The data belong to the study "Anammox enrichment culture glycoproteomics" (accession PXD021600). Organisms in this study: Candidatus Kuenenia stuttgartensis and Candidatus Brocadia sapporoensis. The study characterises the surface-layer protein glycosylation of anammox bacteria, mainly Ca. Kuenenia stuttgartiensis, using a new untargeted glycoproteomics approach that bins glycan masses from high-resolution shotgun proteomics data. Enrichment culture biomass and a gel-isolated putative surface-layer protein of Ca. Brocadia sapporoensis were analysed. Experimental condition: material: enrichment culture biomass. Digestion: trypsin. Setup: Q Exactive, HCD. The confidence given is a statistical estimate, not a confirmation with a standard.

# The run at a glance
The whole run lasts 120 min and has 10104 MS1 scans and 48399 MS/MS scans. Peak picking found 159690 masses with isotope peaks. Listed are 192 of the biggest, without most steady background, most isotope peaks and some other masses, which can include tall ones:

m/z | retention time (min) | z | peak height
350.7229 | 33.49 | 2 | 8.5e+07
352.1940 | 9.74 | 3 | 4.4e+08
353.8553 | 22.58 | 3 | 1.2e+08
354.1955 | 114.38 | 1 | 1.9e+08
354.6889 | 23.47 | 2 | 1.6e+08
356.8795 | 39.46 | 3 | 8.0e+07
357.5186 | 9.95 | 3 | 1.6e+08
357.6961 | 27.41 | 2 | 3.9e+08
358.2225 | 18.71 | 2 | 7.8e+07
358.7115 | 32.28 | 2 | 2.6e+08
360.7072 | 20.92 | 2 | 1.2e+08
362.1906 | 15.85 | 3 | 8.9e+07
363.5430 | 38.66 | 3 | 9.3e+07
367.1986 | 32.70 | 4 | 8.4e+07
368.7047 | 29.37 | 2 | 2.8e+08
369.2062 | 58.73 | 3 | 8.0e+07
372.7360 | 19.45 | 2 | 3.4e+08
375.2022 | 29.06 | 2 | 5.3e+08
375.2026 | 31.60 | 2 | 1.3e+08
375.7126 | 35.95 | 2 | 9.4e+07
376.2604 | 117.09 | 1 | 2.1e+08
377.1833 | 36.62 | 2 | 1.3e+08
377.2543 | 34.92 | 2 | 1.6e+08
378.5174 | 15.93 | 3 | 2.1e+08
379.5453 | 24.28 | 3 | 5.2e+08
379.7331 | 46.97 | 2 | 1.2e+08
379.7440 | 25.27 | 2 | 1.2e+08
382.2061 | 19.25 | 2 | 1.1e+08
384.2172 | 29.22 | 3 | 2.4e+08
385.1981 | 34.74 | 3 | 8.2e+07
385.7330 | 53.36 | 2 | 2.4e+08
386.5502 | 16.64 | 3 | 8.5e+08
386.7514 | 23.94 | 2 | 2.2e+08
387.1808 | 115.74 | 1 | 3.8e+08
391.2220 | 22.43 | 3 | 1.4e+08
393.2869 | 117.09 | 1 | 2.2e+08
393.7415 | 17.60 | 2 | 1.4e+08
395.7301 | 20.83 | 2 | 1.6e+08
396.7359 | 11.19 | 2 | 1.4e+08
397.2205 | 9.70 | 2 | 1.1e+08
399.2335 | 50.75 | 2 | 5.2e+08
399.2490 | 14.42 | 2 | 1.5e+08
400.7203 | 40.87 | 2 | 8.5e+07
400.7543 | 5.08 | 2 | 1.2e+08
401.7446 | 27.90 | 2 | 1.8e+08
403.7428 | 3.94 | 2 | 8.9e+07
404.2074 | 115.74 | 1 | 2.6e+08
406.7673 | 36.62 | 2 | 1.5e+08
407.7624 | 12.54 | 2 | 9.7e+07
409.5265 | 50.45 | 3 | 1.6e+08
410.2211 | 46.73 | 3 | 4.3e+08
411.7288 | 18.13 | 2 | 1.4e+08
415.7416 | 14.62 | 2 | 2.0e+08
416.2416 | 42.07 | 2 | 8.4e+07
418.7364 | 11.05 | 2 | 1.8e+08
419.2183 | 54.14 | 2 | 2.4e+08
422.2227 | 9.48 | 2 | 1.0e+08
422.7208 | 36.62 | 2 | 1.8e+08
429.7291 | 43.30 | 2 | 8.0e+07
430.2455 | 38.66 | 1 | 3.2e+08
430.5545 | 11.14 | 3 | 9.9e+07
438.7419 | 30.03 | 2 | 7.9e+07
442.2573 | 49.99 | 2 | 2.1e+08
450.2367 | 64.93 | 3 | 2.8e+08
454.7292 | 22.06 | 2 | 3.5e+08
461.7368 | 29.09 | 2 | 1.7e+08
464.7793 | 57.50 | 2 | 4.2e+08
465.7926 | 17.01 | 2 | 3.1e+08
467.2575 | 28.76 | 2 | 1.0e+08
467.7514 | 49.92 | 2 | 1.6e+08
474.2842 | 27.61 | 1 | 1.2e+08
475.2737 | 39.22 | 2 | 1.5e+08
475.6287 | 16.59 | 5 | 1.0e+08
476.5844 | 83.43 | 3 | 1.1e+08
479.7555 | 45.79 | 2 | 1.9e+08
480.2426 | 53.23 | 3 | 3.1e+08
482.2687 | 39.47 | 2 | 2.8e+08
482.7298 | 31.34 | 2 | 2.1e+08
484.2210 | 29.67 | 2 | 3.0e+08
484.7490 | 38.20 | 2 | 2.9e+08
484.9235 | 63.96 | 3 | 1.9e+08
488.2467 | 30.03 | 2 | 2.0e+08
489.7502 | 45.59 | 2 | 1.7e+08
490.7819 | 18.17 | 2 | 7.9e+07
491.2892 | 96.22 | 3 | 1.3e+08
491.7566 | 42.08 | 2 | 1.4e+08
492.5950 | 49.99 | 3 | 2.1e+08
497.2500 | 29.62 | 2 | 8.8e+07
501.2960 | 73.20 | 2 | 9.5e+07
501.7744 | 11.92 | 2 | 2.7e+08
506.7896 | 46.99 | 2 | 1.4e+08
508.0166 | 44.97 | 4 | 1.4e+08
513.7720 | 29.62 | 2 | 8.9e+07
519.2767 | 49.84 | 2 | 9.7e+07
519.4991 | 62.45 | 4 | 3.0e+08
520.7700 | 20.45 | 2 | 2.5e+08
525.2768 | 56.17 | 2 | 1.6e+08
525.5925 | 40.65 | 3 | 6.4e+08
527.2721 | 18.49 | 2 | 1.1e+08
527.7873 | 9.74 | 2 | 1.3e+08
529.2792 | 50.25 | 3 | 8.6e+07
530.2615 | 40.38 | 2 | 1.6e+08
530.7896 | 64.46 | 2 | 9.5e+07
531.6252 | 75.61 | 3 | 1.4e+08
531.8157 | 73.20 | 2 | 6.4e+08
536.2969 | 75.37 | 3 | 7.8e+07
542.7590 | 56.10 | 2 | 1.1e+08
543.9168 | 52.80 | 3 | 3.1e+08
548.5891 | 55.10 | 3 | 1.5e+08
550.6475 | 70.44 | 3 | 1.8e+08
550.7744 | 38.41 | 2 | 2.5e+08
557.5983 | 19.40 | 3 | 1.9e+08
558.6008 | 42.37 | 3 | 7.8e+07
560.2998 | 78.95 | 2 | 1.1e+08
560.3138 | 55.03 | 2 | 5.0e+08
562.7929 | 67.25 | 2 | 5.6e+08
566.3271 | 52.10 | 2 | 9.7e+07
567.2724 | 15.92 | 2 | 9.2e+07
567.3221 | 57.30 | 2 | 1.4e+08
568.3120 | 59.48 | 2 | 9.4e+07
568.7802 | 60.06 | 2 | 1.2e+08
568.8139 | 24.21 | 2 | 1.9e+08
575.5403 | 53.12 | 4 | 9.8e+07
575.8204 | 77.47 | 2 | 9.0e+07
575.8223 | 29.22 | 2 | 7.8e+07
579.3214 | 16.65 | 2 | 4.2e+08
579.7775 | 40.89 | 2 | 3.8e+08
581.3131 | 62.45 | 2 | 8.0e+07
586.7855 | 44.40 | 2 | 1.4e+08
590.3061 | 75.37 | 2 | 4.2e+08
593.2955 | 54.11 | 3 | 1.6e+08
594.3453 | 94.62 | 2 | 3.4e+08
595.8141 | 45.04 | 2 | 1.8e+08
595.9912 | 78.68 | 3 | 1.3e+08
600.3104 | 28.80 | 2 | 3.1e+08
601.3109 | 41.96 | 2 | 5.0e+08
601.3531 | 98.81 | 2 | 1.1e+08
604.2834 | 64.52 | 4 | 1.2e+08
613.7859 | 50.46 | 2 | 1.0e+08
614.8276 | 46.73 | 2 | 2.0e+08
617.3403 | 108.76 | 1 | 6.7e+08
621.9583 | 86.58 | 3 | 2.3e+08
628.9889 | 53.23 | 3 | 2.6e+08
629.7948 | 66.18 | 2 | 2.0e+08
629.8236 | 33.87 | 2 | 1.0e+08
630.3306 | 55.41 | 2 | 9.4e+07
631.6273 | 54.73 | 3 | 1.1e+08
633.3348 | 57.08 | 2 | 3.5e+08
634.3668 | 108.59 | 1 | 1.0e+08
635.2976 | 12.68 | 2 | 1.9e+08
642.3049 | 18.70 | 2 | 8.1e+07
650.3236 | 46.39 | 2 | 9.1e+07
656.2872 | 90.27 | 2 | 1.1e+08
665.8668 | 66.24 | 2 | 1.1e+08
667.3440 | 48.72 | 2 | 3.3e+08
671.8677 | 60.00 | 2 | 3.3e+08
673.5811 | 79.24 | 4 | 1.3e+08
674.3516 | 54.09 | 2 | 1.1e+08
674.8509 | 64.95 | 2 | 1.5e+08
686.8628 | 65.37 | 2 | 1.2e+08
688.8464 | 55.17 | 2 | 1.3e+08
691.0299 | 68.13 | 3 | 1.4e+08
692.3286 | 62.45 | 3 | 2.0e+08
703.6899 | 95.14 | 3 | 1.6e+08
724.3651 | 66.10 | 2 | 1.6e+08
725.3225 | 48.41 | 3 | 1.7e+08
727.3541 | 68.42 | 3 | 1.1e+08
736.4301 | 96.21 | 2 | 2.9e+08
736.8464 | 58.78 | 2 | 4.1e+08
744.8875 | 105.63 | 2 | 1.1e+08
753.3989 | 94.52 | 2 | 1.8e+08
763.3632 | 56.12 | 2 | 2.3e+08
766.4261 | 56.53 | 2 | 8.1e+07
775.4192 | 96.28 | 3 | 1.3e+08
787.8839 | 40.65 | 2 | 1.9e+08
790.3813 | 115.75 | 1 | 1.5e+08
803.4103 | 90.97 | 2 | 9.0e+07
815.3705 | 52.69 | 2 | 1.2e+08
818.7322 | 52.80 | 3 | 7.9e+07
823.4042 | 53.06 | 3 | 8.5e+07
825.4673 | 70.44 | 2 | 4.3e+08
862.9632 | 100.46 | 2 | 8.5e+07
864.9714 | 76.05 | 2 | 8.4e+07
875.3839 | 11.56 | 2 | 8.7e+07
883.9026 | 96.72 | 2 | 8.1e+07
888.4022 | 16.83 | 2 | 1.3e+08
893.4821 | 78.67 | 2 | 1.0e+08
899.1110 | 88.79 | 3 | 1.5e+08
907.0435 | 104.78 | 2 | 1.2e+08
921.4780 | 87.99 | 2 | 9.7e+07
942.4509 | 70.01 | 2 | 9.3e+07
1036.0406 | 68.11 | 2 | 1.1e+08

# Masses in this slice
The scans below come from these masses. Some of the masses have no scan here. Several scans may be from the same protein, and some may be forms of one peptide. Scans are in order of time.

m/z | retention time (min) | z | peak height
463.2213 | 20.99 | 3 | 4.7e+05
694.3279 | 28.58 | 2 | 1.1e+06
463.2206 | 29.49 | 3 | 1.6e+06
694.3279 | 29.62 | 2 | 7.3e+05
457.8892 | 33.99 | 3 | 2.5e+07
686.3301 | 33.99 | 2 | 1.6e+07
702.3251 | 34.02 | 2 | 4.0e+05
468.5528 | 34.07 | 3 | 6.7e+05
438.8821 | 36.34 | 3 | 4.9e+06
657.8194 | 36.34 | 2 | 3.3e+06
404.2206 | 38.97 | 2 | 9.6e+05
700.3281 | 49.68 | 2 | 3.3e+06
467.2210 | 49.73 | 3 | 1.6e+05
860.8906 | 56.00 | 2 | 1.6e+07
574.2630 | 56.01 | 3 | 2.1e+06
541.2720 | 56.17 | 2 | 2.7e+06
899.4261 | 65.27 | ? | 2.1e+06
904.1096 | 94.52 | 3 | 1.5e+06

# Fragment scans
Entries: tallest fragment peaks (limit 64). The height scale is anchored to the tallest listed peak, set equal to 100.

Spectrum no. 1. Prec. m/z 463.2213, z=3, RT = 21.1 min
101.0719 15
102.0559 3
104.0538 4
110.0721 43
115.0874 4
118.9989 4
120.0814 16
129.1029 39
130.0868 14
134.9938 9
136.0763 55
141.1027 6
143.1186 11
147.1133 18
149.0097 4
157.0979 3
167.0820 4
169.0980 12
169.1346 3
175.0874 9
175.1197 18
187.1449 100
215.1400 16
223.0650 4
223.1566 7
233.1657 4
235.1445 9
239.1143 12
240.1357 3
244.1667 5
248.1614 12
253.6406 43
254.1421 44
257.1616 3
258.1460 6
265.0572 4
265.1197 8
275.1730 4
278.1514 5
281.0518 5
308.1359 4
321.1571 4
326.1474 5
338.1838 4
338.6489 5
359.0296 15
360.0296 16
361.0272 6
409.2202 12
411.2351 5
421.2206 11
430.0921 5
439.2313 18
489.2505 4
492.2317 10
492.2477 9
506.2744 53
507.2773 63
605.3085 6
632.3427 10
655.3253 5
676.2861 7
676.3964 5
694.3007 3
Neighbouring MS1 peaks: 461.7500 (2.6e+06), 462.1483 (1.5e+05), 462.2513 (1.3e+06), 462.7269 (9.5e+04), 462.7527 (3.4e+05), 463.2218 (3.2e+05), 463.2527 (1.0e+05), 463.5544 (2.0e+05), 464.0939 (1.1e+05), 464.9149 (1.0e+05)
Best hit: HTSLPSAW[+15.9949]GC[+57.0215]QK
Conf.: 75%
Runners-up: none
Fragment assignments: 147.1133 y1; 275.1730 y2; 694.3007 y5; 239.1143 b2; 326.1474 b3; 439.2313 b4; 129.1029 y1-H2O; 130.0868 y1-NH3; 257.1616 y2-H2O; 258.1460 y2-NH3; 308.1359 b3-H2O; 421.2206 b4-H2O; 605.3085 b6-H2O; 411.2351 a4; 101.0719 Imm-Q; 110.0721 Imm-H

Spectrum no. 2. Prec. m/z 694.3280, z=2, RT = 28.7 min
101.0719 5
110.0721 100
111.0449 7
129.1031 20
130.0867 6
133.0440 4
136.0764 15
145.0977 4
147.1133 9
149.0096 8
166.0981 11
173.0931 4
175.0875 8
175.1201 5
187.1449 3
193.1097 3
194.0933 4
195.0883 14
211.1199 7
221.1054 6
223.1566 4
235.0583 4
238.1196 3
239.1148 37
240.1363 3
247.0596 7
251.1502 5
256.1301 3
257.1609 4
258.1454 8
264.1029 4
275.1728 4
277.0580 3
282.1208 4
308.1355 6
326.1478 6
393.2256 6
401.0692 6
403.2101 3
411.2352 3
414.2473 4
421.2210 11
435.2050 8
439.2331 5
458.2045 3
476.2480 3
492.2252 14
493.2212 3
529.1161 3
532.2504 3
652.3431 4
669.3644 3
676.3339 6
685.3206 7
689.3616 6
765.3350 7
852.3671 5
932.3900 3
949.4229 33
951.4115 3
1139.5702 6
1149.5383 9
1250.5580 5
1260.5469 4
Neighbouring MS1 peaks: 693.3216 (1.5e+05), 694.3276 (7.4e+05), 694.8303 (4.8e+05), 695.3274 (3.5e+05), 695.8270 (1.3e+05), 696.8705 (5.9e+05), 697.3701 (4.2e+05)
Best hit: HTSLPSAW[+15.9949]GC[+57.0215]QK
Conf.: 75%
Runners-up: none
Fragment assignments: 147.1133 y1; 275.1728 y2; 435.2050 y3; 492.2252 y4; 765.3350 y6; 852.3671 y7; 949.4229 y8; 1149.5383 y10; 239.1148 b2; 326.1478 b3; 439.2331 b4; 129.1031 y1-H2O; 130.0867 y1-NH3; 257.1609 y2-H2O; 258.1454 y2-NH3; 932.3900 y8-NH3; 221.1054 b2-H2O; 308.1355 b3-H2O; 421.2210 b4-H2O; 211.1199 a2; 411.2352 a4; 685.3206 p-H2O++; 238.1196 int(PSA-H2O); 256.1301 int(PSA); 458.2045 int(PSAW[+15.9949]); 101.0719 Imm-Q; 110.0721 Imm-H; 133.0440 Imm-C(cam)

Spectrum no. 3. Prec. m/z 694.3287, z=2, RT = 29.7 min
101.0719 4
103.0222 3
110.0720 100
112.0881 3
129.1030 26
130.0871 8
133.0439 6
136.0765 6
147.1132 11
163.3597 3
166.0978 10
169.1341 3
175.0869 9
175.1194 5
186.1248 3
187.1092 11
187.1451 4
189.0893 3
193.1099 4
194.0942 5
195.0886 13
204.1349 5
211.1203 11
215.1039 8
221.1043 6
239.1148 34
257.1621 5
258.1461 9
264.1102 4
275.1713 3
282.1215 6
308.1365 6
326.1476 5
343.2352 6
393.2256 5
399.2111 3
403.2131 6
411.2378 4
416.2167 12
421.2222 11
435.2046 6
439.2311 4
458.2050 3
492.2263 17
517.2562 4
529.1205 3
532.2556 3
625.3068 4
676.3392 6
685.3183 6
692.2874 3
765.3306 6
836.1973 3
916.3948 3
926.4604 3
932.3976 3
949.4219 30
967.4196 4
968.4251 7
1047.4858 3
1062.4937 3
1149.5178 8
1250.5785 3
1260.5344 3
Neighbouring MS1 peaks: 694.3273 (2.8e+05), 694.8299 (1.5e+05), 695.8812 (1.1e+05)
Best hit: HTSLPSAW[+15.9949]GC[+57.0215]QK
Conf.: 75%
Runners-up: none
Fragment assignments: 147.1132 y1; 275.1713 y2; 435.2046 y3; 492.2263 y4; 765.3306 y6; 949.4219 y8; 1062.4937 y9; 1149.5178 y10; 1250.5785 y11; 239.1148 b2; 326.1476 b3; 439.2311 b4; 129.1030 y1-H2O; 130.0871 y1-NH3; 257.1621 y2-H2O; 258.1461 y2-NH3; 932.3976 y8-NH3; 221.1043 b2-H2O; 308.1365 b3-H2O; 421.2222 b4-H2O; 676.3392 b7-H2O; 211.1203 a2; 411.2378 a4; 685.3183 p-H2O++; 189.0893 int(TS); 458.2050 int(PSAW[+15.9949]); 101.0719 Imm-Q; 110.0720 Imm-H; 133.0439 Imm-C(cam)

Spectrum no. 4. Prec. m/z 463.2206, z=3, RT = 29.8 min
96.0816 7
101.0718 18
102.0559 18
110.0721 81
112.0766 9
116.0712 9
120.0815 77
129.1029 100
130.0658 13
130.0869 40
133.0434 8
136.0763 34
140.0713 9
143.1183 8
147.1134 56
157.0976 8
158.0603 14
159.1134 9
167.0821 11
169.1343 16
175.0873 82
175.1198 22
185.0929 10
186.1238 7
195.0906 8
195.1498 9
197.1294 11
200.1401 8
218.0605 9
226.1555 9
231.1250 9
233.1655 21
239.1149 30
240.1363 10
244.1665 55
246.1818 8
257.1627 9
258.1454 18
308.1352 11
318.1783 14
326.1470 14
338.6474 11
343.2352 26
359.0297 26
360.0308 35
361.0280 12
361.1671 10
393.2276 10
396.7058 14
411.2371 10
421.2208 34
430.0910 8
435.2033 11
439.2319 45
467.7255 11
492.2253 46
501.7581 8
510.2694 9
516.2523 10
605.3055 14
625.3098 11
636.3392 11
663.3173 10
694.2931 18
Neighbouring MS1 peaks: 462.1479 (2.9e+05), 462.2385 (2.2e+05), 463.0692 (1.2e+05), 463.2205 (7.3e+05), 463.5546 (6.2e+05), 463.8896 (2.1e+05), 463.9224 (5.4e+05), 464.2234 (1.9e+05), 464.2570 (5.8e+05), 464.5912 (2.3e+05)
Best hit: HTSLPSAW[+15.9949]GC[+57.0215]QK
Conf.: 75%
Runners-up: none
Fragment assignments: 147.1134 y1; 435.2033 y3; 492.2253 y4; 239.1149 b2; 326.1470 b3; 439.2319 b4; 129.1029 y1-H2O; 130.0869 y1-NH3; 257.1627 y2-H2O; 258.1454 y2-NH3; 308.1352 b3-H2O; 421.2208 b4-H2O; 605.3055 b6-H2O; 411.2371 a4; 101.0718 Imm-Q; 110.0721 Imm-H; 133.0434 Imm-C(cam)

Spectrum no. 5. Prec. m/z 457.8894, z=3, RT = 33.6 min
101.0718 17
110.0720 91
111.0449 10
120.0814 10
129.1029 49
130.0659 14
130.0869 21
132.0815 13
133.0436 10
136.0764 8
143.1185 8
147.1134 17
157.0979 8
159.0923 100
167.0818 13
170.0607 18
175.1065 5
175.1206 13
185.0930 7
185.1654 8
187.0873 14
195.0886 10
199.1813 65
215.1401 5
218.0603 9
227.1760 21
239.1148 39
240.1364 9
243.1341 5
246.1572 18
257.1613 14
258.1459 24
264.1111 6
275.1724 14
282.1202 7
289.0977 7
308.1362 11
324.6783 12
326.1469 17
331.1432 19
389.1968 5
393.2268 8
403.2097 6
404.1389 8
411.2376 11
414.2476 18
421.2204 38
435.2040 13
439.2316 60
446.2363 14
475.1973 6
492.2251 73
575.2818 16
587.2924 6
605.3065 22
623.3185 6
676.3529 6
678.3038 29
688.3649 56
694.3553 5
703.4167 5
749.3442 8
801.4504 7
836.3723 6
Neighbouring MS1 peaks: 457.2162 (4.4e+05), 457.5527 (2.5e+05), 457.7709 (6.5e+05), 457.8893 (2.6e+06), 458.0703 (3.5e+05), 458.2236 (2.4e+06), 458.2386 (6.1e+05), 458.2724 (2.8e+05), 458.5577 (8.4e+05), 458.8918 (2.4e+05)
Best hit: HTSLPSAWGC[+57.0215]QK
Conf.: 99%
Runners-up: none
Fragment assignments: 147.1134 y1; 275.1724 y2; 435.2040 y3; 492.2251 y4; 678.3038 y5; 749.3442 y6; 836.3723 y7; 239.1148 b2; 326.1469 b3; 439.2316 b4; 623.3185 b6; 694.3553 b7; 129.1029 y1-H2O; 130.0869 y1-NH3; 257.1613 y2-H2O; 258.1459 y2-NH3; 475.1973 y4-NH3; 331.1432 y5-NH3++; 308.1362 b3-H2O; 421.2204 b4-H2O; 605.3065 b6-H2O; 411.2376 a4; 157.0979 int(PS-CO); 167.0818 int(PS-H2O); 185.0930 int(PS); 218.0603 int(GC[+57.0215]); 289.0977 int(C[+57.0215]Q); 404.1389 int(WGC[+57.0215]); 101.0718 Imm-Q; 110.0720 Imm-H; 133.0436 Imm-C(cam); 159.0923 Imm-W

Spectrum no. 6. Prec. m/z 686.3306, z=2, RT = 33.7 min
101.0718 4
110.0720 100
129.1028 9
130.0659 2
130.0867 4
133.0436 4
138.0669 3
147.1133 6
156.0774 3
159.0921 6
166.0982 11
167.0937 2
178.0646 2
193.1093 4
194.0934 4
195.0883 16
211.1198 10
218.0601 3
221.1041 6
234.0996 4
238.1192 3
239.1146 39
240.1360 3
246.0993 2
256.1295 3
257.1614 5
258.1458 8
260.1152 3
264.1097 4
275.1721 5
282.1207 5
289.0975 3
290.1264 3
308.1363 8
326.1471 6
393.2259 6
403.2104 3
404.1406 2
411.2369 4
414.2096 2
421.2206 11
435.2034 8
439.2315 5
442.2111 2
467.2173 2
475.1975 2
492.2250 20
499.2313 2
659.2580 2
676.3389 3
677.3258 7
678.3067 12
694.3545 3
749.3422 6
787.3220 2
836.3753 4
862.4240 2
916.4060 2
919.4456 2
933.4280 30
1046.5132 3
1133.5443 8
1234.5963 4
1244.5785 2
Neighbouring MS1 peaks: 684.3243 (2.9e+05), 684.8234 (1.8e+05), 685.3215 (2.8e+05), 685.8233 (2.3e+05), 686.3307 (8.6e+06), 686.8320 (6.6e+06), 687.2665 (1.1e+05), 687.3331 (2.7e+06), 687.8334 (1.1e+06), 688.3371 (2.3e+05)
Same neutral mass as scan 5, at another charge and at about the same time. Recurring here: scan 5's b7, y1, y2, y3, y4, y5, y6 and y7.
Best hit: HTSLPSAWGC[+57.0215]QK
Conf.: 99%
Runners-up: none
Fragment assignments: 147.1133 y1; 275.1721 y2; 435.2034 y3; 492.2250 y4; 678.3067 y5; 749.3422 y6; 836.3753 y7; 933.4280 y8; 467.2173 y8++; 1046.5132 y9; 1133.5443 y10; 1234.5963 y11; 239.1146 b2; 326.1471 b3; 439.2315 b4; 694.3545 b7; 129.1028 y1-H2O; 130.0867 y1-NH3; 257.1614 y2-H2O; 258.1458 y2-NH3; 475.1975 y4-NH3; 916.4060 y8-NH3; 221.1041 b2-H2O; 308.1363 b3-H2O; 421.2206 b4-H2O; 676.3389 b7-H2O; 862.4240 b8-H2O; 919.4456 b9-H2O; 211.1198 a2; 411.2369 a4; 677.3258 p-H2O++; 218.0601 int(GC[+57.0215]); 238.1192 int(PSA-H2O); 256.1295 int(PSA); 289.0975 int(C[+57.0215]Q); 404.1406 int(WGC[+57.0215]); 442.2111 int(PSAW); 499.2313 int(PSAWG); 659.2580 int(PSAWGC[+57.0215]); 101.0718 Imm-Q; 110.0720 Imm-H; 133.0436 Imm-C(cam); 159.0921 Imm-W

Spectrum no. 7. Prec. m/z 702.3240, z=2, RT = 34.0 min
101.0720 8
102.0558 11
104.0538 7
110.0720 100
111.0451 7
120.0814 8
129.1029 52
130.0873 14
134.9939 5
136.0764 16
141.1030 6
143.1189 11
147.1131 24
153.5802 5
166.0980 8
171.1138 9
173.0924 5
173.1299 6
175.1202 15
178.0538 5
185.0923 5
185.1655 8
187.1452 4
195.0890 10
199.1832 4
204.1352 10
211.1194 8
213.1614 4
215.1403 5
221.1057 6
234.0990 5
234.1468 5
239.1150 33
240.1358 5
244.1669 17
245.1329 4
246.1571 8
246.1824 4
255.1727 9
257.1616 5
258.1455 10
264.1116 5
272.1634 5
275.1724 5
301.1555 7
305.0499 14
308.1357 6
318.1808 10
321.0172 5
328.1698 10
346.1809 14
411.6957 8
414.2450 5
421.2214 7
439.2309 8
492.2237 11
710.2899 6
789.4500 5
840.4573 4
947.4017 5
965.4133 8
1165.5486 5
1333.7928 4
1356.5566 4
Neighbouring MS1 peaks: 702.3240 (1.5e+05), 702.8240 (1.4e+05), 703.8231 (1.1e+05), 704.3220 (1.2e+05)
Against scan 6, this peptide measures about 31.99 Da heavier. Recurring here: that scan's b2, b4, y1, y2 and y4. Moved by the same mass: scan 6's y5 to 710.2899, y8 to 965.4133, y10 to 1165.5486.
Best hit: HTSLPSAW[+31.9898]GC[+57.0215]QK
Conf.: 90%
Runners-up: none
Fragment assignments: 147.1131 y1; 275.1724 y2; 492.2237 y4; 710.2899 y5; 965.4133 y8; 1165.5486 y10; 239.1150 b2; 439.2309 b4; 129.1029 y1-H2O; 130.0873 y1-NH3; 257.1616 y2-H2O; 258.1455 y2-NH3; 947.4017 y8-H2O; 221.1057 b2-H2O; 308.1357 b3-H2O; 421.2214 b4-H2O; 211.1194 a2; 101.0720 Imm-Q; 110.0720 Imm-H

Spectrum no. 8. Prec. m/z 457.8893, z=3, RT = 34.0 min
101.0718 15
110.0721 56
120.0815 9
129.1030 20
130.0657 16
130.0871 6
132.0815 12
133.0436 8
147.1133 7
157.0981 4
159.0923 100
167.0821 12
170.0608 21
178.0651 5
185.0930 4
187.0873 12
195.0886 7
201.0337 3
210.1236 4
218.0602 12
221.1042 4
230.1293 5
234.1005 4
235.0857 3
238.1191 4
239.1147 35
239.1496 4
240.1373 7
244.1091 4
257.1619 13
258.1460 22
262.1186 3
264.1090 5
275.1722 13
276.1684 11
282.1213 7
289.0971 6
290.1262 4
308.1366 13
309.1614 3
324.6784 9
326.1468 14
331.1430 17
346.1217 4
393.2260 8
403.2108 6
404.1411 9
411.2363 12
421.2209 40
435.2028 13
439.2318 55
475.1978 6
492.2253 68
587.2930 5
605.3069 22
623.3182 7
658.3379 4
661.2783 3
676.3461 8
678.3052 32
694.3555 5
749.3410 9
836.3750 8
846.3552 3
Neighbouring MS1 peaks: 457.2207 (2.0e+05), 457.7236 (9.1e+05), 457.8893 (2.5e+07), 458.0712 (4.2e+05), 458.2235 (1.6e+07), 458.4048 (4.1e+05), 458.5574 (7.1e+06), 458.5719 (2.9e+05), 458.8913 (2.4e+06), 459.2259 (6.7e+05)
Same precursor as scan 5 and at about the same time. Recurring here: that scan's b7, y1, y2, y3, y4, y5, y6 and y7.
Best hit: HTSLPSAWGC[+57.0215]QK
Conf.: 99%
Runners-up: none
Fragment assignments: 147.1133 y1; 275.1722 y2; 435.2028 y3; 492.2253 y4; 678.3052 y5; 749.3410 y6; 836.3750 y7; 239.1147 b2; 326.1468 b3; 439.2318 b4; 623.3182 b6; 694.3555 b7; 129.1030 y1-H2O; 130.0871 y1-NH3; 257.1619 y2-H2O; 258.1460 y2-NH3; 475.1978 y4-NH3; 661.2783 y5-NH3; 331.1430 y5-NH3++; 221.1042 b2-H2O; 308.1366 b3-H2O; 421.2209 b4-H2O; 605.3069 b6-H2O; 676.3461 b7-H2O; 411.2363 a4; 157.0981 int(PS-CO); 167.0821 int(PS-H2O); 185.0930 int(PS); 218.0602 int(GC[+57.0215]); 244.1091 int(WG); 289.0971 int(C[+57.0215]Q); 346.1217 int(GC[+57.0215]Q); 404.1411 int(WGC[+57.0215]); 101.0718 Imm-Q; 110.0721 Imm-H; 133.0436 Imm-C(cam); 159.0923 Imm-W

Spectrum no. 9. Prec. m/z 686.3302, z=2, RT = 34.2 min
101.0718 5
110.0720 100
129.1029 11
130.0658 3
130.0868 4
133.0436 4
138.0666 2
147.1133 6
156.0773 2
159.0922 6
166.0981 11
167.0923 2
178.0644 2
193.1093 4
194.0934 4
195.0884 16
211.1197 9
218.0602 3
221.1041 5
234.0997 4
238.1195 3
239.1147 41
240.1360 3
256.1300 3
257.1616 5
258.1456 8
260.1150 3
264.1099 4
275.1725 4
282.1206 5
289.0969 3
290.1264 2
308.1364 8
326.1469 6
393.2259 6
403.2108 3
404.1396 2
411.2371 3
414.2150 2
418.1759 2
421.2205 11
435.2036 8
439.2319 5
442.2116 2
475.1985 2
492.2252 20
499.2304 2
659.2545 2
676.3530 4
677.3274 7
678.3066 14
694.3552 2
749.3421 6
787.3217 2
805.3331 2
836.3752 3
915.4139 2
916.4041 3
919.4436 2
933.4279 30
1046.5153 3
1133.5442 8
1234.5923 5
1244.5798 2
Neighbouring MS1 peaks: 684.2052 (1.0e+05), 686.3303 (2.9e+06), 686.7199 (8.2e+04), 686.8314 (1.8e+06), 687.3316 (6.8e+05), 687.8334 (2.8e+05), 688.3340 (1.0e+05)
The same neutral mass as scan 8, at another charge and at about the same time. Shared peaks include scan 8's b7, y1, y2, y3, y4, y5, y6 and y7.
Best hit: HTSLPSAWGC[+57.0215]QK
Conf.: 99%
Runners-up: none
Fragment assignments: 147.1133 y1; 275.1725 y2; 435.2036 y3; 492.2252 y4; 678.3066 y5; 749.3421 y6; 836.3752 y7; 933.4279 y8; 1046.5153 y9; 1133.5442 y10; 1234.5923 y11; 239.1147 b2; 326.1469 b3; 439.2319 b4; 694.3552 b7; 129.1029 y1-H2O; 130.0868 y1-NH3; 257.1616 y2-H2O; 258.1456 y2-NH3; 418.1759 y3-NH3; 475.1985 y4-NH3; 915.4139 y8-H2O; 916.4041 y8-NH3; 221.1041 b2-H2O; 308.1364 b3-H2O; 421.2205 b4-H2O; 919.4436 b9-H2O; 211.1197 a2; 411.2371 a4; 677.3274 p-H2O++; 218.0602 int(GC[+57.0215]); 238.1195 int(PSA-H2O); 256.1300 int(PSA); 289.0969 int(C[+57.0215]Q); 404.1396 int(WGC[+57.0215]); 442.2116 int(PSAW); 499.2304 int(PSAWG); 101.0718 Imm-Q; 110.0720 Imm-H; 133.0436 Imm-C(cam); 159.0922 Imm-W

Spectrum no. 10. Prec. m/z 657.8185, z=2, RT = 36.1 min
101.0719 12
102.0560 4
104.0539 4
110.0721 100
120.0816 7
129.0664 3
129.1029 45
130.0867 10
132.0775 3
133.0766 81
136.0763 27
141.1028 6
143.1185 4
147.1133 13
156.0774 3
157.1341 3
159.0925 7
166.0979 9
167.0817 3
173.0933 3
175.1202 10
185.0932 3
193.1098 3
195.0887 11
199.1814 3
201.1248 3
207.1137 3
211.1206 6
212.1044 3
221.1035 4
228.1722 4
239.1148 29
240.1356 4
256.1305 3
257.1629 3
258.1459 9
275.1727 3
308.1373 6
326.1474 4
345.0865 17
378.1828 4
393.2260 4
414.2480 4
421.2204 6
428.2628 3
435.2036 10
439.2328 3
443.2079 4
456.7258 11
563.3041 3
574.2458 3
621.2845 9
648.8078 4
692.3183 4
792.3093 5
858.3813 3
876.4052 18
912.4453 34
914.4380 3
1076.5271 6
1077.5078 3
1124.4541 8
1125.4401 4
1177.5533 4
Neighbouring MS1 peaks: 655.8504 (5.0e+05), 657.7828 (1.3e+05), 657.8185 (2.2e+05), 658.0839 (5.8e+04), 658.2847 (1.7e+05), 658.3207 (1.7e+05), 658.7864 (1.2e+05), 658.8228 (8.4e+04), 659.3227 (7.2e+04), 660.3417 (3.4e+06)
Compared with scan 9, this peptide measures about 57.02 Da lighter. Recurring here: scan 9's b2, b3, b4, y1 and y2. Moved by the same mass: that scan's y3 to 378.1828, y4 to 435.2036, y5 to 621.2845, y6 to 692.3183, y8 to 876.4052.
Best hit: HTSLPSAWGCQK
Conf.: 99%
Runners-up: none
Fragment assignments: 147.1133 y1; 275.1727 y2; 378.1828 y3; 435.2036 y4; 621.2845 y5; 692.3183 y6; 876.4052 y8; 1076.5271 y10; 239.1148 b2; 326.1474 b3; 439.2328 b4; 129.1029 y1-H2O; 130.0867 y1-NH3; 257.1629 y2-H2O; 258.1459 y2-NH3; 221.1035 b2-H2O; 308.1373 b3-H2O; 421.2204 b4-H2O; 211.1206 a2; 648.8078 p-H2O++; 167.0817 int(PS-H2O); 185.0932 int(PS); 201.1248 int(SL); 256.1305 int(PSA); 101.0719 Imm-Q; 110.0721 Imm-H; 159.0925 Imm-W

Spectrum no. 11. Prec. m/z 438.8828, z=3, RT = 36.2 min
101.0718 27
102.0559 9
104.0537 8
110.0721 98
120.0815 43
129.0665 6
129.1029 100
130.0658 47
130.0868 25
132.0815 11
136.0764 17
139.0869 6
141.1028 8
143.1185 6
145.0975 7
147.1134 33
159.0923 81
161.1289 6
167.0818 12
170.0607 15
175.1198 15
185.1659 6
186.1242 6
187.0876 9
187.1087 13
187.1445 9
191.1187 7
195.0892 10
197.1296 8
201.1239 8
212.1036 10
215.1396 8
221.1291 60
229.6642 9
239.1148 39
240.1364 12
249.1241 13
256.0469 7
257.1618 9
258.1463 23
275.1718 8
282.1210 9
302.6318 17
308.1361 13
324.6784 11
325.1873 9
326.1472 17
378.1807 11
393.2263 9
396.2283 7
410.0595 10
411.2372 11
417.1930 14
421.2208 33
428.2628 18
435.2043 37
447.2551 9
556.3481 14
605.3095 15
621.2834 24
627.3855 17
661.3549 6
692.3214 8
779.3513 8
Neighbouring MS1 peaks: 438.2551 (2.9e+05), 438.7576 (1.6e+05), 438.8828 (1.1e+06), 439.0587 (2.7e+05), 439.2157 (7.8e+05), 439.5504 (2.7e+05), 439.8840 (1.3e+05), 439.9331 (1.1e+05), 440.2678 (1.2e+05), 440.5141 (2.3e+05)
The same neutral mass as scan 10, at another charge and at about the same time. Shared peaks include scan 10's b2, b3, y1, y2, y3, y4, y5 and y6.
Best hit: HTSLPSAWGCQK
Conf.: 99%
Runners-up: none
Fragment assignments: 147.1134 y1; 275.1718 y2; 378.1807 y3; 435.2043 y4; 621.2834 y5; 692.3214 y6; 779.3513 y7; 239.1148 b2; 326.1472 b3; 129.1029 y1-H2O; 130.0868 y1-NH3; 257.1618 y2-H2O; 258.1463 y2-NH3; 417.1930 y4-H2O; 302.6318 y5-NH3++; 308.1361 b3-H2O; 421.2208 b4-H2O; 605.3095 b6-H2O; 201.1239 int(SL); 101.0718 Imm-Q; 110.0721 Imm-H; 159.0923 Imm-W

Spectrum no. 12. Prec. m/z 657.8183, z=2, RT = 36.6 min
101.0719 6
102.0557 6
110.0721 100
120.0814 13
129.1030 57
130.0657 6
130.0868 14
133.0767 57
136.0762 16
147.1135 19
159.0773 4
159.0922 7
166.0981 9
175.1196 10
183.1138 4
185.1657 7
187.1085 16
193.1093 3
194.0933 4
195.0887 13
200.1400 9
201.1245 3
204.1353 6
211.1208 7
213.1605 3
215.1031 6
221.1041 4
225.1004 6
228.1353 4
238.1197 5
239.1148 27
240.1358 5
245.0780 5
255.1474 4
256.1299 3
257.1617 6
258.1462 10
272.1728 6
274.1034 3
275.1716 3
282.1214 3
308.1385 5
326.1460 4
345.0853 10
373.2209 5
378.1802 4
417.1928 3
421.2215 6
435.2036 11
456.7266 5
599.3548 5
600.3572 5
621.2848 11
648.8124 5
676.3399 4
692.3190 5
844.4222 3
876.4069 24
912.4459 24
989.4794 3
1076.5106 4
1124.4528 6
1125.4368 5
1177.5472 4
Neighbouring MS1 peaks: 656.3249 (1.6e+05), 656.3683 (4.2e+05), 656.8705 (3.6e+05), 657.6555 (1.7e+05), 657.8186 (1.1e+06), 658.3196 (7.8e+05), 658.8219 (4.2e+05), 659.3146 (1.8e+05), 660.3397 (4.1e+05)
Same precursor as scan 10 and at about the same time. Recurring here: that scan's y1, y2, y3, y4, y5, y6, y8 and y10.
Best hit: HTSLPSAWGCQK
Conf.: 99%
Runners-up: none
Fragment assignments: 147.1135 y1; 275.1716 y2; 378.1802 y3; 435.2036 y4; 621.2848 y5; 692.3190 y6; 876.4069 y8; 989.4794 y9; 1076.5106 y10; 1177.5472 y11; 239.1148 b2; 326.1460 b3; 129.1030 y1-H2O; 130.0868 y1-NH3; 257.1617 y2-H2O; 258.1462 y2-NH3; 417.1928 y4-H2O; 221.1041 b2-H2O; 308.1385 b3-H2O; 421.2215 b4-H2O; 676.3399 b7-H2O; 211.1208 a2; 648.8124 p-H2O++; 159.0773 int(SA); 183.1138 int(SL-H2O); 201.1245 int(SL); 238.1197 int(PSA-H2O); 256.1299 int(PSA); 101.0719 Imm-Q; 110.0721 Imm-H; 159.0922 Imm-W

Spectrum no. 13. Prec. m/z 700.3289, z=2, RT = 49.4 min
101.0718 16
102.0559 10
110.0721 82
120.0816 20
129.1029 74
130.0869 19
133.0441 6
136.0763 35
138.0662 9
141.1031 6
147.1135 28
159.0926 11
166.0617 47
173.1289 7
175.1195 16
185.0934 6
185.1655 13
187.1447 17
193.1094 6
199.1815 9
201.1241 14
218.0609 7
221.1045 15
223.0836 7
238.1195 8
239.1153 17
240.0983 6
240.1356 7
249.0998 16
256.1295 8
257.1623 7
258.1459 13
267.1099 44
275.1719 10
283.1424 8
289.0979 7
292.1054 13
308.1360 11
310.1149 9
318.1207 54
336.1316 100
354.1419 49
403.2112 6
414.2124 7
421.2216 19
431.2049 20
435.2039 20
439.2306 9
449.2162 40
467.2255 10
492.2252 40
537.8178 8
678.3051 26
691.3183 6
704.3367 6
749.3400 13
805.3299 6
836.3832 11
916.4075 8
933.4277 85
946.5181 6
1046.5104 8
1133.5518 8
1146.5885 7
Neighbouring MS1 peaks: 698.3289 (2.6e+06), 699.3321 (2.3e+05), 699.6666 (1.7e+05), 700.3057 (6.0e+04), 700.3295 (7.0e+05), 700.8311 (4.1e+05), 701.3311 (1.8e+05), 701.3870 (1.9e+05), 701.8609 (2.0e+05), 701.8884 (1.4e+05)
Compared with scan 6, this peptide measures about 28.00 Da heavier. Recurring here: scan 6's y2, y3, y4, y5, y6, y8, y9 and y10. Shifted by that mass: scan 6's b2 to 267.1099, b3 to 354.1419, b4 to 467.2255.
Best hit: [+27.9949]-HTSLPSAWGC[+57.0215]QK
Conf.: 90%
Runners-up: none
Fragment assignments: 147.1135 y1; 275.1719 y2; 435.2039 y3; 492.2252 y4; 678.3051 y5; 749.3400 y6; 933.4277 y8; 1046.5104 y9; 1133.5518 y10; 166.0617 b1; 267.1099 b2; 354.1419 b3; 467.2255 b4; 129.1029 y1-H2O; 130.0869 y1-NH3; 257.1623 y2-H2O; 258.1459 y2-NH3; 916.4075 y8-NH3; 249.0998 b2-H2O; 336.1316 b3-H2O; 449.2162 b4-H2O; 704.3367 b7-H2O; 138.0662 a1; 239.1153 a2; 439.2306 a4; 691.3183 p-H2O++; 173.1289 int(SL-CO); 185.0934 int(PS); 201.1241 int(SL); 218.0609 int(GC[+57.0215]); 238.1195 int(PSA-H2O); 256.1295 int(PSA); 289.0979 int(C[+57.0215]Q); 101.0718 Imm-Q; 110.0721 Imm-H; 133.0441 Imm-C(cam); 159.0926 Imm-W

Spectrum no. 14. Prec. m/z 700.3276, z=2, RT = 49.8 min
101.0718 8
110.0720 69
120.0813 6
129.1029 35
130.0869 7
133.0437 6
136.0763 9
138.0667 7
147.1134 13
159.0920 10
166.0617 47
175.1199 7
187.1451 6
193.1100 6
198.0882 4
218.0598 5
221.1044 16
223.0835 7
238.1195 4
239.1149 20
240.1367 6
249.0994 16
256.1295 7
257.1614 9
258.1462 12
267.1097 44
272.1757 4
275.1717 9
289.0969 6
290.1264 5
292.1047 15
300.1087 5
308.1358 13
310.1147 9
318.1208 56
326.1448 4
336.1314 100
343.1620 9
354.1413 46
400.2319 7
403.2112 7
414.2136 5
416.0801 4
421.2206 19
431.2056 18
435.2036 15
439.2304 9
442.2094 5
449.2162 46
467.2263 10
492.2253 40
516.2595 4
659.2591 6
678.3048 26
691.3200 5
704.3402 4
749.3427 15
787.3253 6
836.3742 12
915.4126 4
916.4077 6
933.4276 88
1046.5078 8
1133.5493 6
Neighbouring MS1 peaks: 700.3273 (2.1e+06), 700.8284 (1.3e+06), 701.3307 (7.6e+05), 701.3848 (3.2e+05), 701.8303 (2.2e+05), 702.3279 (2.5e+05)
The same precursor as scan 13 and at about the same time. Shared peaks include scan 13's y2, y3, y4, y5, y6, y8, y9 and y10.
Best hit: [+27.9949]-HTSLPSAWGC[+57.0215]QK
Conf.: 90%
Runners-up: none
Fragment assignments: 147.1134 y1; 275.1717 y2; 435.2036 y3; 492.2253 y4; 678.3048 y5; 749.3427 y6; 836.3742 y7; 933.4276 y8; 1046.5078 y9; 1133.5493 y10; 166.0617 b1; 267.1097 b2; 354.1413 b3; 467.2263 b4; 129.1029 y1-H2O; 130.0869 y1-NH3; 257.1614 y2-H2O; 258.1462 y2-NH3; 915.4126 y8-H2O; 916.4077 y8-NH3; 249.0994 b2-H2O; 336.1314 b3-H2O; 449.2162 b4-H2O; 704.3402 b7-H2O; 138.0667 a1; 239.1149 a2; 326.1448 a3; 439.2304 a4; 691.3200 p-H2O++; 218.0598 int(GC[+57.0215]); 238.1195 int(PSA-H2O); 256.1295 int(PSA); 289.0969 int(C[+57.0215]Q); 442.2094 int(PSAW); 659.2591 int(PSAWGC[+57.0215]); 101.0718 Imm-Q; 110.0720 Imm-H; 133.0437 Imm-C(cam); 159.0920 Imm-W

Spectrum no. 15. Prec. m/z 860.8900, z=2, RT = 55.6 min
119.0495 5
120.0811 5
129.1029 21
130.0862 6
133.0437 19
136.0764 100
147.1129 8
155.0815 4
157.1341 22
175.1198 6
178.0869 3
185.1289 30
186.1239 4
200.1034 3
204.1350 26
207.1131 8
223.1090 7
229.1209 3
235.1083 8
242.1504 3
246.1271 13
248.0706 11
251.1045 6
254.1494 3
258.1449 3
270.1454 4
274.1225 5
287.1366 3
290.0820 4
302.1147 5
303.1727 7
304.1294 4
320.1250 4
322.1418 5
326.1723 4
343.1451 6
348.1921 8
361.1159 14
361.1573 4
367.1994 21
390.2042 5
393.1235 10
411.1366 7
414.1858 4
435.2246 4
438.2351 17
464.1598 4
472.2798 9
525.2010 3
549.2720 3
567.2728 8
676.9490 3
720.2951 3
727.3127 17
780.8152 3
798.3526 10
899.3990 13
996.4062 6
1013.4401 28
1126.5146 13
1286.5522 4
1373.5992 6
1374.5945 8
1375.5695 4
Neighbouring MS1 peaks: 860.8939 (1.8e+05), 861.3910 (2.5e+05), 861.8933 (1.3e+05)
Best hit: IAYSC[+57.0215]INTAC[+57.0215]EAYGK
Conf.: 99%
Runners-up: none
Fragment assignments: 147.1129 y1; 204.1350 y2; 367.1994 y3; 438.2351 y4; 567.2728 y5; 727.3127 y6; 798.3526 y7; 899.3990 y8; 1013.4401 y9; 1126.5146 y10; 1286.5522 y11; 1373.5992 y12; 185.1289 b2; 348.1921 b3; 435.2246 b4; 129.1029 y1-H2O; 130.0862 y1-NH3; 186.1239 y2-H2O; 549.2720 y5-H2O; 996.4062 y9-NH3; 157.1341 a2; 207.1131 int(AY-CO); 223.1090 int(YS-CO); 235.1083 int(AY); 246.1271 int(C[+57.0215]I-CO); 248.0706 int(SC[+57.0215]); 251.1045 int(YS); 274.1225 int(C[+57.0215]I); 287.1366 int(NTA); 290.0820 int(C[+57.0215]E); 304.1294 int(AYS-H2O); 322.1418 int(AYS); 343.1451 int(SC[+57.0215]I-H2O); 361.1159 int(AC[+57.0215]E); 361.1573 int(SC[+57.0215]I); 393.1235 int(YSC[+57.0215]-H2O); 411.1366 int(YSC[+57.0215]); 133.0437 Imm-C(cam); 136.0764 Imm-Y; 1374.5945 y12 M+1

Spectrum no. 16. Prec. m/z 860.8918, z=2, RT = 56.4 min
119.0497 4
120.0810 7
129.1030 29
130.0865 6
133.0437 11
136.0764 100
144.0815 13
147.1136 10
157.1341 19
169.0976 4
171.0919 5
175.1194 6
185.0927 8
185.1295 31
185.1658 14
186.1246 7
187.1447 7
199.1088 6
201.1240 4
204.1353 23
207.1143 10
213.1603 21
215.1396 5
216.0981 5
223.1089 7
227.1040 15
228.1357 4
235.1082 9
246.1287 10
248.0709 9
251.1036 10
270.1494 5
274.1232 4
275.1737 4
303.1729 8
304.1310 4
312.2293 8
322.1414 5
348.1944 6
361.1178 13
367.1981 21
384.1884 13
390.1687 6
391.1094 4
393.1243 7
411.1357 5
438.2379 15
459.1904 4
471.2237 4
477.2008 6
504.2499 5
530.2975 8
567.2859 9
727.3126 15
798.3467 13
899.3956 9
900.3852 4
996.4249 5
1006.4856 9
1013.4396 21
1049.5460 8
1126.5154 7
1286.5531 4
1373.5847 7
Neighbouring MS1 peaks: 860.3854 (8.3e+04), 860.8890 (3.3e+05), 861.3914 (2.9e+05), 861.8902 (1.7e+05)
Same precursor as scan 15. Recurring here: that scan's y5, y6, y7, y8, y9, y10, y11 and y12.
Best hit: IAYSC[+57.0215]INTAC[+57.0215]EAYGK
Conf.: 99%
Runners-up: none
Fragment assignments: 147.1136 y1; 204.1353 y2; 367.1981 y3; 438.2379 y4; 567.2859 y5; 727.3126 y6; 798.3467 y7; 899.3956 y8; 1013.4396 y9; 1126.5154 y10; 1286.5531 y11; 1373.5847 y12; 185.1295 b2; 348.1944 b3; 129.1030 y1-H2O; 130.0865 y1-NH3; 186.1246 y2-H2O; 996.4249 y9-NH3; 157.1341 a2; 207.1143 int(AY-CO); 216.0981 int(NT); 223.1089 int(YS-CO); 228.1357 int(IN); 235.1082 int(AY); 246.1287 int(C[+57.0215]I-CO); 248.0709 int(SC[+57.0215]); 251.1036 int(YS); 274.1232 int(C[+57.0215]I); 304.1310 int(AYS-H2O); 322.1414 int(AYS); 361.1178 int(AC[+57.0215]E); 393.1243 int(YSC[+57.0215]-H2O); 411.1357 int(YSC[+57.0215]); 133.0437 Imm-C(cam); 136.0764 Imm-Y

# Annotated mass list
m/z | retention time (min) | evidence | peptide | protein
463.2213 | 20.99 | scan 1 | HTSLPSAW[+15.9949]GC[+57.0215]QK (uncertain) | Uncharacterized protein (Q1Q0T5), if the peptide is right
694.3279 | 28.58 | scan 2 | HTSLPSAW[+15.9949]GC[+57.0215]QK (uncertain) | Uncharacterized protein (Q1Q0T5), if the peptide is right
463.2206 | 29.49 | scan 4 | HTSLPSAW[+15.9949]GC[+57.0215]QK (uncertain) | Uncharacterized protein (Q1Q0T5), if the peptide is right
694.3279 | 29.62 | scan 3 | HTSLPSAW[+15.9949]GC[+57.0215]QK (uncertain) | Uncharacterized protein (Q1Q0T5), if the peptide is right
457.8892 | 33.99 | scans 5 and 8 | HTSLPSAWGC[+57.0215]QK | Uncharacterized protein (Q1Q0T5)
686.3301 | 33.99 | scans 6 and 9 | HTSLPSAWGC[+57.0215]QK | Uncharacterized protein (Q1Q0T5)
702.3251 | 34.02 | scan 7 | HTSLPSAW[+31.9898]GC[+57.0215]QK | Uncharacterized protein (Q1Q0T5)
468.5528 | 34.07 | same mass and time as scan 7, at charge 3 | HTSLPSAW[+31.9898]GC[+57.0215]QK | Uncharacterized protein (Q1Q0T5)
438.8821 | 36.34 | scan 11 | HTSLPSAWGCQK | Uncharacterized protein (Q1Q0T5)
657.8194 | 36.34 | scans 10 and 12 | HTSLPSAWGCQK | Uncharacterized protein (Q1Q0T5)
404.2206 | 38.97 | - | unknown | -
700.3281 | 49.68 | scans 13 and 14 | [+27.9949]-HTSLPSAWGC[+57.0215]QK | Uncharacterized protein (Q1Q0T5)
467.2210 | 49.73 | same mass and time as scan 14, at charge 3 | [+27.9949]-HTSLPSAWGC[+57.0215]QK | Uncharacterized protein (Q1Q0T5)
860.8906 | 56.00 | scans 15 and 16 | IAYSC[+57.0215]INTAC[+57.0215]EAYGK | Uncharacterized protein (Q1Q0T5)
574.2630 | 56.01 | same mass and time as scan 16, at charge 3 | IAYSC[+57.0215]INTAC[+57.0215]EAYGK | Uncharacterized protein (Q1Q0T5)
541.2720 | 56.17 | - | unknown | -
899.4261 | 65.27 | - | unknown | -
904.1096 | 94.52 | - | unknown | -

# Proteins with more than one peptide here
- Scans 5, 6, 7, 8, 9, 10, 11, 12, 13, 14, 15 and 16: 2 peptides of Uncharacterized protein (KsCSTR_28180, Q1Q0T5, Kuenenia stuttgartiensis). These scans cover residues 73-99 of its 181 residues. Scans 1, 2, 3 and 4 may belong here too.